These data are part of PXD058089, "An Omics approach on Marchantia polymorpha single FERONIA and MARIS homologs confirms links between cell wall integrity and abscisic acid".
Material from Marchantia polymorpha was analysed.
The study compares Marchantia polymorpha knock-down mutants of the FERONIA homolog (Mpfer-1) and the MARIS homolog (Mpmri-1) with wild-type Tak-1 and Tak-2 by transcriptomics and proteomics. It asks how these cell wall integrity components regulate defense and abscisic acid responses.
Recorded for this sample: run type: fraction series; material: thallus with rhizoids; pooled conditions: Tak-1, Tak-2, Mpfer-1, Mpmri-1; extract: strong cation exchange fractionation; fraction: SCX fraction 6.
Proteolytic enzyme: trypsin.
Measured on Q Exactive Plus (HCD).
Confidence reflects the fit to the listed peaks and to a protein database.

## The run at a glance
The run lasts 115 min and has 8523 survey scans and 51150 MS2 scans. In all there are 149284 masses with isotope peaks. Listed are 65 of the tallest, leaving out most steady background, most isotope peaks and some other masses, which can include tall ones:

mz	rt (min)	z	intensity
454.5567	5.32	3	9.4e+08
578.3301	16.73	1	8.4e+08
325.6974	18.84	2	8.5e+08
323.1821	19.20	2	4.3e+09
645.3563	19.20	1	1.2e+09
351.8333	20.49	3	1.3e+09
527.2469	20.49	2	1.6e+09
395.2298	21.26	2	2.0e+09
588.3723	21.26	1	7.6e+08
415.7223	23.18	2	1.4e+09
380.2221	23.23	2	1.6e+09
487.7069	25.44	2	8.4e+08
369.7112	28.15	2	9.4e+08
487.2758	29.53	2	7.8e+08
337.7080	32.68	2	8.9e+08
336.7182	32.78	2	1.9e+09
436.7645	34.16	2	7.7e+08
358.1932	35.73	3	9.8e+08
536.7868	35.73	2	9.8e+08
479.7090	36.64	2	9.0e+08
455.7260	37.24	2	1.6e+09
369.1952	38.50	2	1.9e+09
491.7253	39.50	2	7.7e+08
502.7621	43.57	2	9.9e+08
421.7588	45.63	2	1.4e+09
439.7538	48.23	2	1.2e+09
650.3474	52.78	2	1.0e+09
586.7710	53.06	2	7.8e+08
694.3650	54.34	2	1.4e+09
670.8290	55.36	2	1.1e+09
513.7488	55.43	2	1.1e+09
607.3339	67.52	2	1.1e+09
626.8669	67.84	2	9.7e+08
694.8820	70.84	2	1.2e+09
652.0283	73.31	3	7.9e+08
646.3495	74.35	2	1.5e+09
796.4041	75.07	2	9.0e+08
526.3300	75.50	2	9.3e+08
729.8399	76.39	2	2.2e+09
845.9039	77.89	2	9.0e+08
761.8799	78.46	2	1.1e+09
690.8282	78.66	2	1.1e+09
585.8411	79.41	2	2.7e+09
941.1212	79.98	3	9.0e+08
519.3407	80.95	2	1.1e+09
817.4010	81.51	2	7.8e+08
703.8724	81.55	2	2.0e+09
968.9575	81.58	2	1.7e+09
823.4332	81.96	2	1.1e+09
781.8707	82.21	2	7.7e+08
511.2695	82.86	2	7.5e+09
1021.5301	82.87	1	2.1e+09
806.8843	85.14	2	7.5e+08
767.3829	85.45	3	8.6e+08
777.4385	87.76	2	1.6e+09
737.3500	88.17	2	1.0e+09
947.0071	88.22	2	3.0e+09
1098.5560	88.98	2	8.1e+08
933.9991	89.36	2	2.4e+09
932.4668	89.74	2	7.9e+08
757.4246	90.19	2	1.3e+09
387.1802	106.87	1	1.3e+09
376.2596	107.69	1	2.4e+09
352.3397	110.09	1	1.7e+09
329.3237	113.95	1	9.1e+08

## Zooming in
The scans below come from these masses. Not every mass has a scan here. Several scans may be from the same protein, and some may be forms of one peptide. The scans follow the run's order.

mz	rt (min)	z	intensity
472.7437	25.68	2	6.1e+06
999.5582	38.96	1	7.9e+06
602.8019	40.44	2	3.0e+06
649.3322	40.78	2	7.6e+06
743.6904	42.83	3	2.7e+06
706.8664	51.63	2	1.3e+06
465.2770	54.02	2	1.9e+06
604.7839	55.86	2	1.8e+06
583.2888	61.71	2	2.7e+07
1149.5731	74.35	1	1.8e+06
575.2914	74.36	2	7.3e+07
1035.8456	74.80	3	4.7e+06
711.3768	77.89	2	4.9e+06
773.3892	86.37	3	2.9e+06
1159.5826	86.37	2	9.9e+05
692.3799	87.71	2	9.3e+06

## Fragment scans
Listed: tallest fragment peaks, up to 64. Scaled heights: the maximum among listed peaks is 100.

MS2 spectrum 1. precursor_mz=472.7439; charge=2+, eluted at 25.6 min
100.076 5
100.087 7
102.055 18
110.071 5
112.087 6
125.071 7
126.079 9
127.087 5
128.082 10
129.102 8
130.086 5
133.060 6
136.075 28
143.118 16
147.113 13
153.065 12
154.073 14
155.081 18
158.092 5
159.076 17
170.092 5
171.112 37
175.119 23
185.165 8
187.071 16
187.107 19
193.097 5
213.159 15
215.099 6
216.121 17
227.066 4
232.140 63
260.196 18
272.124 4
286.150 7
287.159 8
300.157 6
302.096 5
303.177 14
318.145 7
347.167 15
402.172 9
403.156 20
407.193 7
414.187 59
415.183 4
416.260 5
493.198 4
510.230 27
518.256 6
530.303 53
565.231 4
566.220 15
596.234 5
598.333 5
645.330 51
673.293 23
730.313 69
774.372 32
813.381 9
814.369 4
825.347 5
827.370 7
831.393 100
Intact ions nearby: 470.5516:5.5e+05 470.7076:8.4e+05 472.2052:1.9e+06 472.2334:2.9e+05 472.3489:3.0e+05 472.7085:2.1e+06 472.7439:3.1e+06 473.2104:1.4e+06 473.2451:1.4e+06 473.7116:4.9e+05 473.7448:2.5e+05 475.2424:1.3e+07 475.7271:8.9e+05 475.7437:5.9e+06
Best hit: LGEDGGIQR, 99%
Source protein: ATP-grasp domain-containing protein (Mp_5g20000, A0AAF6BK97)
Ion assignments:
- 831.393: y8+
- 530.303: y5+
- 645.330: y6+
- 171.112: b2+
- 774.372: y7+
- 175.119: y1+
- 102.055: E immonium
- 143.118: a2+
- 303.177: y2+
- 813.381: y8-H2O+
- 407.193: y8-H2O++
- 286.150: y2-NH3+
- 112.087: R-NH3 immonium
- 300.157: b3+
- 416.260: y3+
- 302.096: GED internal
- 158.092: y1-NH3+
- 415.183: b4+
- 814.369: y8-NH3+

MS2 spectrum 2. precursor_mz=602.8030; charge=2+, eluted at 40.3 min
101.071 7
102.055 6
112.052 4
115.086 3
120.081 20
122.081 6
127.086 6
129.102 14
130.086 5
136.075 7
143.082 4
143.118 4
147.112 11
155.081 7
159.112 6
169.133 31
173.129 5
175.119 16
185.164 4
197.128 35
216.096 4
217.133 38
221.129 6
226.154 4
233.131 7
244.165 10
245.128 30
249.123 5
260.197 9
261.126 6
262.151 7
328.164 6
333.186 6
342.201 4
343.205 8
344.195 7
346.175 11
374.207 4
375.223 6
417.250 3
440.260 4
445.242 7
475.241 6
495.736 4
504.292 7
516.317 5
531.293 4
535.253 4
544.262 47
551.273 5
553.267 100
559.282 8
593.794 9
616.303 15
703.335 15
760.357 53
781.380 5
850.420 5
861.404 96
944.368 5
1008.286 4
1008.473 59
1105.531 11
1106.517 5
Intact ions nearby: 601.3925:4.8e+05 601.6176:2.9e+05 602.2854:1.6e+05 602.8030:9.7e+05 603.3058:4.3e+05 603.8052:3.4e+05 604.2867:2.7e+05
Best hit: VPFTGSGPEASR, 99%
Source protein: ATP-grasp domain-containing protein (Mp_5g20000, A0AAF6BK97)
Ion assignments:
- 553.267: y11++
- 861.404: y9+
- 1008.473: y10+
- 760.357: y8+
- 544.262: y11-H2O++
- 217.133: PF-CO internal
- 197.128: b2+
- 169.133: a2+
- 245.128: PF internal
- 120.081: F immonium
- 175.119: y1+
- 703.335: y7+
- 616.303: y6+
- 346.175: PFT internal
- 1105.531: y11+
- 593.794: prec-H2O++
- 559.282: y5+
- 344.195: b3+
- 155.081: GP internal
- 445.242: b4+
- 262.151: y2+
- 102.055: E immonium
- 333.186: y3+
- 221.129: FT-CO internal
- 127.086: GP-CO internal
- 328.164: PFT-H2O internal
- 249.123: FT internal
- 495.736: y10-H2O++
- 417.250: a4+

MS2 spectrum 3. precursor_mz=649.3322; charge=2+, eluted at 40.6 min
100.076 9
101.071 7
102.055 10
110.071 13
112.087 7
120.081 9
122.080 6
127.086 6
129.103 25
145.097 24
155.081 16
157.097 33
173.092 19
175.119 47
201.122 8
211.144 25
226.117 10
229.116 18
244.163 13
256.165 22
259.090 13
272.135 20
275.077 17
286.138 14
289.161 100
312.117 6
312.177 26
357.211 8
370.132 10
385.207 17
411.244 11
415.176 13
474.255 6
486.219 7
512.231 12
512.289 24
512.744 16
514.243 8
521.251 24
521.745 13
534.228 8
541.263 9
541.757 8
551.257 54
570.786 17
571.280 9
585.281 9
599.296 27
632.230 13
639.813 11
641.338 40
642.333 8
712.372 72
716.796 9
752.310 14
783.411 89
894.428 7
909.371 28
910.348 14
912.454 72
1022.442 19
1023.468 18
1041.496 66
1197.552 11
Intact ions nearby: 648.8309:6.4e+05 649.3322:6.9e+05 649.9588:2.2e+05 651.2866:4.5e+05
Best hit: unassigned
Some peaks fit a peptide that may have been co-isolated: VGVEEAAETVHR, charge 2, m/z 648.83; its peaks: b2+ 157.097, y1+ 175.119, b3+ 256.165, y2+ 312.177, b4+ 385.207, y3+ 411.244, y5+ 641.338, y6+ 712.372, y7+ 783.411, y8+ 912.454, y9+ 1041.496

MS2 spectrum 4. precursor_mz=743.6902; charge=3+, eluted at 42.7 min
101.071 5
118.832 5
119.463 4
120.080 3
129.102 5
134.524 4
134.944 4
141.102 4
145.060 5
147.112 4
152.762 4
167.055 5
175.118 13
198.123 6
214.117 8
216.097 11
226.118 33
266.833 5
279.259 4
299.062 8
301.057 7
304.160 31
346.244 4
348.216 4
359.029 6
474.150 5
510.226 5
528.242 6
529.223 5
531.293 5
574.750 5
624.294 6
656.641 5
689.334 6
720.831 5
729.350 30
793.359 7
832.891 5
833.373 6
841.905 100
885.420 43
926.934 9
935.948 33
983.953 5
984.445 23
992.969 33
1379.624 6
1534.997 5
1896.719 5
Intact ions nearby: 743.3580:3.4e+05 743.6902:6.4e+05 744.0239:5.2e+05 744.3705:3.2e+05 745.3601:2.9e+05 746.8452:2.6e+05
Best hit: GSVNTSPQPVLNTNDERDER isolated at M+1, 90%
Source protein: tRNA pseudouridine(55) synthase (AXG93_2396s1510, A0A176VD04)
Ion assignments:
- 841.905: y14++
- 885.420: y15++
- 992.969: y17++
- 935.948: y16++
- 226.118: b3-H2O+
- 304.160: y2+
- 729.350: y12++
- 984.445: y17-NH3++
- 175.118: y1+
- 216.097: NT internal
- 926.934: y16-H2O++
- 214.117: VN internal
- 528.242: b6-H2O+
- 574.750: y9++
- 720.831: y12-NH3++
- 983.953: y17-H2O++
- 529.223: b6-NH3+
- 101.071: Q immonium
- 145.060: b2+

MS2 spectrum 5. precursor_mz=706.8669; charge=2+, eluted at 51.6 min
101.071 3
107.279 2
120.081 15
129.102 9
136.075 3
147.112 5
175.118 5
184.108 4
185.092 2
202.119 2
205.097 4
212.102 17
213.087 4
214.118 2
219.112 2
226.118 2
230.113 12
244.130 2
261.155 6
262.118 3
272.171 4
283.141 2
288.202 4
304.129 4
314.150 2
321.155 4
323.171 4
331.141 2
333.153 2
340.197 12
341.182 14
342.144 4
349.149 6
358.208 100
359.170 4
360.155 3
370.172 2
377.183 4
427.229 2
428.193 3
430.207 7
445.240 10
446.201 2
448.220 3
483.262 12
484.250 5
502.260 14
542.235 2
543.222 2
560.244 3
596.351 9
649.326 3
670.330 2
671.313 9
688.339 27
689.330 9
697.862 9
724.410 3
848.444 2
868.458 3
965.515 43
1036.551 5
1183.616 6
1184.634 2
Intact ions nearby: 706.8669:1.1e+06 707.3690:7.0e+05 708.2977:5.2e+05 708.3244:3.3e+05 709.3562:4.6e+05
Best hit: QTFAPGSQPLNPR, 99%
Source protein: tRNA pseudouridine(55) synthase (AXG93_2396s1510, A0A176VD04)
Ion assignments:
- 965.515: y9+
- 212.102: b2-H2O+
- 120.081: F immonium
- 230.113: b2+
- 483.262: y9++
- 596.351: y5+
- 697.862: prec-H2O++
- 689.330: b7+
- 671.313: b7-H2O+
- 430.207: b4-H2O+
- 1183.616: y11+
- 1036.551: y10+
- 175.118: y1+
- 272.171: y2+
- 377.183: b3+
- 359.170: b3-H2O+
- 213.087: b2-NH3+
- 448.220: b4+
- 868.458: y8+
- 101.071: a1+
- 360.155: b3-NH3+
- 724.410: y6+
- 202.119: a2+
- 219.112: FA internal
- 226.118: QP internal
- 370.172: PGSQ internal

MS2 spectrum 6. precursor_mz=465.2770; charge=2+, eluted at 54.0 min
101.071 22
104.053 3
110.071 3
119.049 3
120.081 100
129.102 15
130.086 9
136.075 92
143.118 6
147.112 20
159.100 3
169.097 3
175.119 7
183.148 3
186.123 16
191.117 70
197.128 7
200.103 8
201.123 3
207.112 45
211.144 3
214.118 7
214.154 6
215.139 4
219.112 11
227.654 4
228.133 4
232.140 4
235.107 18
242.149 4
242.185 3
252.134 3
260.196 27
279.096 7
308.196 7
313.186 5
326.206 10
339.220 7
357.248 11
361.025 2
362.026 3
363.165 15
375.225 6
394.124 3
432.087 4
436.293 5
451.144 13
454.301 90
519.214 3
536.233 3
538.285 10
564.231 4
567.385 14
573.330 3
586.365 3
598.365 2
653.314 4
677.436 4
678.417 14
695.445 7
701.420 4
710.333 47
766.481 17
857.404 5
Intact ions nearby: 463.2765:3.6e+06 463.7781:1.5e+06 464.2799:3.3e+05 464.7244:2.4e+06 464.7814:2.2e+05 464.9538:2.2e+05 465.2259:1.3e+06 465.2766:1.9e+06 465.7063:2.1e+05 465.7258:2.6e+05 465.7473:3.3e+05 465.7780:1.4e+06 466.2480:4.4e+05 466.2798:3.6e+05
Best hit: YAQIPPLK, 99%
Source protein: ATP-grasp domain-containing protein (Mp_5g20000, A0AAF6BK97)
Ion assignments:
- 136.075: Y immonium
- 454.301: y4+
- 207.112: a2+
- 260.196: y2+
- 101.071: Q immonium
- 147.112: y1+
- 235.107: b2+
- 766.481: y7+
- 129.102: y1-H2O+
- 363.165: b3+
- 678.417: y6-NH3+
- 567.385: y5+
- 357.248: y3+
- 130.086: y1-NH3+
- 200.103: AQ internal
- 695.445: y6+
- 308.196: IPP internal
- 214.154: QI-CO internal
- 436.293: y4-H2O+
- 313.186: AQI internal
- 227.654: y4++
- 242.149: QI internal
- 183.148: IP-CO internal
- 211.144: IP internal
- 242.185: y2-H2O+
Likely also present: AFGDYDLK, charge 2, m/z 464.73; its peaks: b2+ 219.112, y3+ 375.225, y4+ 538.285, y5+ 653.314, y6+ 710.333, y7+ 857.404

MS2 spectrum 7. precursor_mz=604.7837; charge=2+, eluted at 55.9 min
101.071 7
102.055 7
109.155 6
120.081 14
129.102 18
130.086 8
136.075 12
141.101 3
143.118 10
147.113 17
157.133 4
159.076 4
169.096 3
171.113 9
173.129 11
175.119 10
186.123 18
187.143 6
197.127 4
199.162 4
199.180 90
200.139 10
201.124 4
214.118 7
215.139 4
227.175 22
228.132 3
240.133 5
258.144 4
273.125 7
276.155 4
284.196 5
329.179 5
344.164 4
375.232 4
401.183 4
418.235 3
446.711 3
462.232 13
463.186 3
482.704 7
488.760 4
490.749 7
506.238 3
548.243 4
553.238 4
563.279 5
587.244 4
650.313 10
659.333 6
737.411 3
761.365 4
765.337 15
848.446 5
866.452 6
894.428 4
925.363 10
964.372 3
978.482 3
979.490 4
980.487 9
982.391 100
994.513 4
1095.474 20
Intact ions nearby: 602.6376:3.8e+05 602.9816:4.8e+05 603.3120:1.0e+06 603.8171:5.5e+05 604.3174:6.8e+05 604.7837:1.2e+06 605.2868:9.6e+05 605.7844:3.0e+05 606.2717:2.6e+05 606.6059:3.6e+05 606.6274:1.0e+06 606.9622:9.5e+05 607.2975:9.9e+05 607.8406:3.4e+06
Best hit: LLGC[Carbamidomethyl]DSTWEK, 99%
Source protein: Uncharacterized protein (AXG93_1130s1710, A0A176VH68)
Ion assignments:
- 982.391: y8+
- 199.180: a2+
- 227.175: b2+
- 1095.474: y9+
- 129.102: y1-H2O+
- 147.113: y1+
- 765.337: y6+
- 462.232: y3+
- 650.313: y5+
- 925.363: y7+
- 143.118: LG-CO internal
- 171.113: LG internal
- 130.086: y1-NH3+
- 102.055: E immonium
- 284.196: b3+
- 563.279: y4+
- 276.155: y2+
- 258.144: y2-H2O+
- 548.243: y9++
- 463.186: y7++
- 964.372: y8-H2O+

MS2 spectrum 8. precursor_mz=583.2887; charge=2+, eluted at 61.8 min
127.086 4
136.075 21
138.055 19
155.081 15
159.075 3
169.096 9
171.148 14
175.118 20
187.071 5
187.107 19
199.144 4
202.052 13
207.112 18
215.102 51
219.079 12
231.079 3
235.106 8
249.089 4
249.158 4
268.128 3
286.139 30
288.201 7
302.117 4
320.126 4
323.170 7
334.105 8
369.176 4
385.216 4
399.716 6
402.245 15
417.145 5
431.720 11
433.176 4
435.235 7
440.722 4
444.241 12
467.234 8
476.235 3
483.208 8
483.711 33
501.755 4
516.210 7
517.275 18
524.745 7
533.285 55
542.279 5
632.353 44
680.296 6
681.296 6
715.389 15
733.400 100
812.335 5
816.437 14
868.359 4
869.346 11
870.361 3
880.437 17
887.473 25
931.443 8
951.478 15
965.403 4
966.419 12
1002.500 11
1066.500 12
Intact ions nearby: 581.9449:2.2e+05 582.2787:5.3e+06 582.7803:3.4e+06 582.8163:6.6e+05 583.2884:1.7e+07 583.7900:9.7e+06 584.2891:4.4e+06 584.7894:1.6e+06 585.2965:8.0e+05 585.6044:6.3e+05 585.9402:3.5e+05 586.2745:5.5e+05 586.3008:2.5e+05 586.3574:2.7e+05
Best hit: VDAM[Oxidation]TVMNIR, 99%
Source protein: Germin-like protein (AXG93_1054s1600, A0A176WP56)
Ion assignments:
- 733.400: y6+
- 533.285: y4+
- 215.102: b2+
- 632.353: y5+
- 286.139: b3+
- 887.473: y8-CH4SO+
- 175.118: y1+
- 187.107: a2+
- 880.437: y7+
- 951.478: y8+
- 402.245: y3+
- 715.389: y6-H2O+
- 816.437: y7-CH4SO+
- 444.241: y8-CH4SO++
- 1066.500: y9+
- 219.079: AM[Oxidation] internal
- 1002.500: y9-CH4SO+
- 431.720: y7-H2O++
- 467.234: y8-H2O++
- 334.105: DAM[Oxidation] internal
- 516.210: b5-H2O+
- 288.201: y2+
- 524.745: y9-H2O++
- 187.071: DA internal
- 433.176: b4+
- 440.722: y7++
- 369.176: b4-CH4SO+
- 249.089: M[Oxidation]T internal
- 302.117: AM[Oxidation]T-H2O internal
- 320.126: AM[Oxidation]T internal
- 385.216: y3-NH3+
- 268.128: b3-H2O+
- 159.075: DA-CO internal
- 476.235: y8++
- 231.079: M[Oxidation]T-H2O internal

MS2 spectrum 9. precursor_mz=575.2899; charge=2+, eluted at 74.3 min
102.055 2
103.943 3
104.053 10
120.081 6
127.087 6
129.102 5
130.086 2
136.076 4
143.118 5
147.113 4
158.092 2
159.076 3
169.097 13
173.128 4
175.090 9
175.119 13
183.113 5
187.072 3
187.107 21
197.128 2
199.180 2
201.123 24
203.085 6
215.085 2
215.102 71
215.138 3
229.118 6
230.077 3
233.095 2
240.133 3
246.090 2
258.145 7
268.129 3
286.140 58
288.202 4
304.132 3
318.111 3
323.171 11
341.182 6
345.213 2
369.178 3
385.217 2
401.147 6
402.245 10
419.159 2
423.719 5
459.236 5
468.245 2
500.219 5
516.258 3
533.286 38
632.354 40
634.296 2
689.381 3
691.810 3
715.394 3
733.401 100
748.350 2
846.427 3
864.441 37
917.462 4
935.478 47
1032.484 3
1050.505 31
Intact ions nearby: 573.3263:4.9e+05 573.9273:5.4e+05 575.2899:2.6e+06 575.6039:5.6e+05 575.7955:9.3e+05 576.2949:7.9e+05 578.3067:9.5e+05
Against scan 8, the neutral mass is about 16.00 Da lighter. Shared peaks include scan 8's b2+, b3+, y1+, y2+, y3+, y4+, y5+ and y6+. Shifted by that mass, divided by the ion's charge: that scan's y7+ to 864.441, y8+ to 935.478, y8++ to 468.245, y9+ to 1050.505.
Best hit: VDAMTVMNIR, 99%
Source protein: Germin-like protein (AXG93_1054s1600, A0A176WP56)
Ion assignments:
- 733.401: y6+
- 215.102: b2+
- 286.140: b3+
- 935.478: y8+
- 632.354: y5+
- 533.286: y4+
- 864.441: y7+
- 1050.505: y9+
- 201.123: TV internal
- 187.107: a2+
- 175.119: y1+
- 402.245: y3+
- 104.053: M immonium
- 175.090: AM-CO internal
- 258.145: a3+
- 203.085: AM internal
- 423.719: y7-H2O++
- 459.236: y8-H2O++
- 500.219: b5-H2O+
- 183.113: TV-H2O internal
- 288.202: y2+
- 173.128: TV-CO internal
- 917.462: y8-H2O+
- 846.427: y7-H2O+
- 159.076: DA-CO internal
- 187.072: DA internal
- 268.129: b3-H2O+
- 304.132: AMT internal
- 516.258: y4-NH3+
- 715.394: y6-H2O+
- 318.111: DAM internal
- 233.095: MT internal
- 385.217: y3-NH3+
- 419.159: DAMT internal
- 246.090: MN internal
- 158.092: y1-NH3+
- 215.085: MT-H2O internal
- 468.245: y8++

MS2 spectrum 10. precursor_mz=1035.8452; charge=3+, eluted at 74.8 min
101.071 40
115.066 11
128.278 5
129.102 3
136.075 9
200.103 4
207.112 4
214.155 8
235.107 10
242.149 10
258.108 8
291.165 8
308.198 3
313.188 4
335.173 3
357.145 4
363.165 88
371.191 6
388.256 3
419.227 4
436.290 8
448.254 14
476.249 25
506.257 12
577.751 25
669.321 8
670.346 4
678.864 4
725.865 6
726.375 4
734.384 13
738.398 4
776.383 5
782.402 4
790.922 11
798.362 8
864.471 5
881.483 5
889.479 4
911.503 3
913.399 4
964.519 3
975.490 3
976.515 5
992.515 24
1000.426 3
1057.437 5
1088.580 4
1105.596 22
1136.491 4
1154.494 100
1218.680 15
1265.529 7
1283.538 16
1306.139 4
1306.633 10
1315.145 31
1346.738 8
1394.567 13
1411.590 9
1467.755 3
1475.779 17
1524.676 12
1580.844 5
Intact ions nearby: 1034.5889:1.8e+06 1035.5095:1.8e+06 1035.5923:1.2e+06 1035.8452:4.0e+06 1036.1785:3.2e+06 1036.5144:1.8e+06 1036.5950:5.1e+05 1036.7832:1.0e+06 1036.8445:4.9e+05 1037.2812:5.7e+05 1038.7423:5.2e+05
Best hit: YAQIPPLKAENNQIIQEPGSDEYSQSGK isolated at M+1, 99%
Source protein: ATP-grasp domain-containing protein (Mp_5g20000, A0AAF6BK97)
Ion assignments:
- 1154.494: y11+
- 363.165: b3+
- 101.071: Q immonium
- 1315.145: y24++
- 476.249: b4+
- 577.751: y11++
- 1283.538: y12+
- 448.254: a4+
- 734.384: b13++
- 1394.567: y13-NH3+
- 506.257: y5+
- 1524.676: y14+
- 790.922: b14++
- 235.107: b2+
- 242.149: QI internal
- 1306.633: y24-NH3++
- 1411.590: y13+
- 136.075: Y immonium
- 798.362: y7+
- 291.165: y3+
- 669.321: y6+
- 436.290: PPLK internal
- 258.108: QE internal
- 214.155: QI-CO internal
- 1265.529: y12-H2O+
- 371.191: IQE internal
- 725.865: b13-NH3++
- 1057.437: y10+
- 1580.844: b14+
- 200.103: AQ internal
- 207.112: a2+
- 782.402: b14-NH3++
- 670.346: b6+
- 913.399: y8+
- 419.227: y4+
- 313.188: AQI internal
- 1136.491: y11-H2O+
- 1306.139: y24-H2O++
- 1467.755: b13+
- 1000.426: y9+
- 129.102: y1-H2O+
- 911.503: b16++
- 335.173: a3+
- 308.198: IPP internal

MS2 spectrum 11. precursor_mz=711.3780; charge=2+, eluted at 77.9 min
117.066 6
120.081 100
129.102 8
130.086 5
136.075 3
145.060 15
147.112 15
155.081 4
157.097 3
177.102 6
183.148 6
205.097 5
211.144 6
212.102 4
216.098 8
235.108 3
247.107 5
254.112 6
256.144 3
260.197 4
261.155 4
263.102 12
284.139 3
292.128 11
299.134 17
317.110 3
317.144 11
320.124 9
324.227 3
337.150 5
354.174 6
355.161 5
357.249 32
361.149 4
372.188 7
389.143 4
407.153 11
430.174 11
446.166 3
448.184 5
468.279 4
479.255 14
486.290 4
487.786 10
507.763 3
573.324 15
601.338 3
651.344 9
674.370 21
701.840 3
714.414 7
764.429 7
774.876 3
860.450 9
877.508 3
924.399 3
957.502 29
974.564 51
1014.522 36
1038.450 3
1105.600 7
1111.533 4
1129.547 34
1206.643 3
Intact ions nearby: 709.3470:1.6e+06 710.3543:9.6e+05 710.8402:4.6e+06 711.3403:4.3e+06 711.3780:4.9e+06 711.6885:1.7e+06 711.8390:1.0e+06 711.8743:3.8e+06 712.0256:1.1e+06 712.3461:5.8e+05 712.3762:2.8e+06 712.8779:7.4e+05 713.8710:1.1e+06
Best hit: SGATMPLIYNINK, 99%
Source protein: Uncharacterized protein (AXG93_1130s1710, A0A176VH68)
Ion assignments:
- 974.564: y8+
- 299.134: b4-H2O+
- 147.112: y1+
- 145.060: b2+
- 317.144: b4+
- 430.174: b5-H2O+
- 487.786: y8++
- 651.344: y5+
- 129.102: y1-H2O+
- 216.098: b3+
- 1105.600: y9+
- 764.429: y6+
- 714.414: PLIYNI internal
- 117.066: a2+
- 130.086: y1-NH3+
- 448.184: b5+
- 261.155: y2+
- 324.227: PLI internal
- 136.075: Y immonium
- 1206.643: y10+
- 877.508: y7+
Likely also present: SGFDGPWTSEPLK, charge 2, m/z 710.84; its peaks: y2+ 260.197, b3+ 292.128, y3+ 357.249, b4+ 407.153, y4+ 486.290, y5+ 573.324, y6+ 674.370, y7+ 860.450, y8+ 957.502, y9+ 1014.522, y10+ 1129.547

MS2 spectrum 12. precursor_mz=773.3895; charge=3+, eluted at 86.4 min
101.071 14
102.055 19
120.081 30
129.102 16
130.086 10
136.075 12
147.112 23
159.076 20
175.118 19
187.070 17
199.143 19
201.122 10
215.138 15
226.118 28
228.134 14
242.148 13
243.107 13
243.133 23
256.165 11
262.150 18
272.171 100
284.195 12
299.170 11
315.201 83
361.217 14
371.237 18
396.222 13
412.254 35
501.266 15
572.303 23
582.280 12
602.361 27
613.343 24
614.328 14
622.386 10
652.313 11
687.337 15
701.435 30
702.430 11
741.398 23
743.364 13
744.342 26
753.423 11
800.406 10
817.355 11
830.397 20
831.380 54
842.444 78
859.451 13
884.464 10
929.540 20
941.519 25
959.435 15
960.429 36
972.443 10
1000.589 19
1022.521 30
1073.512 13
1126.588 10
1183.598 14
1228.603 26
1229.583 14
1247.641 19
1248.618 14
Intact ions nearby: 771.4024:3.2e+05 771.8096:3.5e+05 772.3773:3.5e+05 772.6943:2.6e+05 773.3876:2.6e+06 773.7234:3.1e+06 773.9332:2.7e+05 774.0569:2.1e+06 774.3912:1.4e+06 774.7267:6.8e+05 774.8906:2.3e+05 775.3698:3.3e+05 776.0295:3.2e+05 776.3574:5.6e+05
Best hit: AALESSC[Carbamidomethyl]PGVVSC[Carbamidomethyl]ADIVQIVSR, 90%
Source protein: Peroxidase (AXG93_2632s1070, A0A176VWY9)
Ion assignments:
- 701.435: y6+
- 602.361: y5+
- 929.540: y8+
- 175.118: y1+
- 1247.641: y11+
- 102.055: E immonium
- 262.150: y2+
- 361.217: y3+
- 101.071: Q immonium
- 256.165: b3+
- 972.443: b10+
Likely also present: DAPQGLFASFTGGQVTQNQVPR, charge 3, m/z 773.39; its peaks: b2+ 187.070, y2+ 272.171, y3+ 371.237, y5+ 613.343, y6+ 741.398, y7+ 842.444, y8+ 941.519, y10+ 1126.588

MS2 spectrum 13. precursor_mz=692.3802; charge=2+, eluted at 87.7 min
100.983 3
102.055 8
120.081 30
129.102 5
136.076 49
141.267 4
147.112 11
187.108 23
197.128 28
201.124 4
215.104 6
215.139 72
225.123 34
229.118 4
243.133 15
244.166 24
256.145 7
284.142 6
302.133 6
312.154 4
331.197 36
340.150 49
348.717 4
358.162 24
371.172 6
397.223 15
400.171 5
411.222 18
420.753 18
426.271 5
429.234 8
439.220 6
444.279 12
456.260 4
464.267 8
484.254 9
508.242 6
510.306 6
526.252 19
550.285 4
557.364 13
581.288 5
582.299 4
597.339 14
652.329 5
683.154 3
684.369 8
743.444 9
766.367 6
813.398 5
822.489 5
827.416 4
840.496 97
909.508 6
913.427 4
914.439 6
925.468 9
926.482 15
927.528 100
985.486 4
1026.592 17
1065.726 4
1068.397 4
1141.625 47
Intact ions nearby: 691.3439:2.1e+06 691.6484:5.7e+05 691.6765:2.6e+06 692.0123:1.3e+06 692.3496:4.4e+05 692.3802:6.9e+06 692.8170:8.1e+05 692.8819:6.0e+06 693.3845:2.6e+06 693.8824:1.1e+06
Best hit: ELDVSPWLLSPK, 99%
Source protein: ATP-grasp domain-containing protein (Mp_5g20000, A0AAF6BK97)
Ion assignments:
- 927.528: y8+
- 840.496: y7+
- 215.139: a2+
- 340.150: b3-H2O+
- 1141.625: y10+
- 331.197: y3+
- 225.123: b2-H2O+
- 358.162: b3+
- 244.166: y2+
- 187.108: VS internal
- 526.252: b5-H2O+
- 420.753: y7++
- 1026.592: y9+
- 397.223: PWL internal
- 243.133: b2+
- 597.339: PWLLS internal
- 557.364: y5+
- 444.279: y4+
- 147.112: y1+
- 743.444: y6+
- 484.254: SPWL internal
- 102.055: a1+
- 464.267: y8++
- 302.133: DVS internal
- 371.172: SPW internal
- 215.104: DV internal
- 439.220: b4-H2O+
- 510.306: PWLL internal
- 129.102: y1-H2O+
- 426.271: y4-H2O+
- 822.489: y7-H2O+
- 229.118: LD internal
- 201.124: LS internal

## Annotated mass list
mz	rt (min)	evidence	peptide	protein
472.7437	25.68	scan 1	LGEDGGIQR	ATP-grasp domain-containing protein (A0AAF6BK97)
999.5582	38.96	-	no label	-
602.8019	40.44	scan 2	VPFTGSGPEASR	ATP-grasp domain-containing protein (A0AAF6BK97)
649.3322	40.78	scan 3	no label	-
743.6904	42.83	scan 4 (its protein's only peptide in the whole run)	GSVNTSPQPVLNTNDERDER isolated at M+1	tRNA pseudouridine(55) synthase (A0A176VD04) (rests on one peptide)
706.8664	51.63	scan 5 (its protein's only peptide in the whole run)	QTFAPGSQPLNPR	tRNA pseudouridine(55) synthase (A0A176VD04) (rests on one peptide)
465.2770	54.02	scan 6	YAQIPPLK	ATP-grasp domain-containing protein (A0AAF6BK97)
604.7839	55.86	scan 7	LLGC[Carbamidomethyl]DSTWEK	Uncharacterized protein (A0A176VH68)
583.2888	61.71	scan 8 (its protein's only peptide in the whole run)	VDAM[Oxidation]TVMNIR	Germin-like protein (A0A176WP56) (rests on one peptide)
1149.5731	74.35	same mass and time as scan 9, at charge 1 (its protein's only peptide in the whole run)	VDAMTVMNIR	Germin-like protein (A0A176WP56) (rests on one peptide)
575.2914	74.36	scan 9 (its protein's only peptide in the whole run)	VDAMTVMNIR	Germin-like protein (A0A176WP56) (rests on one peptide)
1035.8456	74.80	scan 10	YAQIPPLKAENNQIIQEPGSDEYSQSGK isolated at M+1	ATP-grasp domain-containing protein (A0AAF6BK97)
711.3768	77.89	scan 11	SGATMPLIYNINK	Uncharacterized protein (A0A176VH68)
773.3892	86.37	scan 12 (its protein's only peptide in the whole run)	AALESSC[Carbamidomethyl]PGVVSC[Carbamidomethyl]ADIVQIVSR	Peroxidase (A0A176VWY9) (rests on one peptide)
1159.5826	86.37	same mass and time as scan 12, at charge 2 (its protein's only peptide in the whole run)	AALESSC[Carbamidomethyl]PGVVSC[Carbamidomethyl]ADIVQIVSR	Peroxidase (A0A176VWY9) (rests on one peptide)
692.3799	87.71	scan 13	ELDVSPWLLSPK	ATP-grasp domain-containing protein (A0AAF6BK97)

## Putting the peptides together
- Scans 1, 2, 6, 10 and 13: 5 peptides of ATP-grasp domain-containing protein (Mp_5g20000, A0AAF6BK97). These scans cover residues 195-203, 483-510, 543-554 and 668-679 of its 984 residues.
- Scans 4 and 5: 2 peptides of tRNA pseudouridine(55) synthase (AXG93_2396s1510, A0A176VD04). These scans cover residues 228-240 and 255-274 of its 565 residues.
- Scans 7 and 11: 2 peptides of Uncharacterized protein (AXG93_1130s1710, A0A176VH68). These scans cover residues 234-246 and 286-295 of its 361 residues.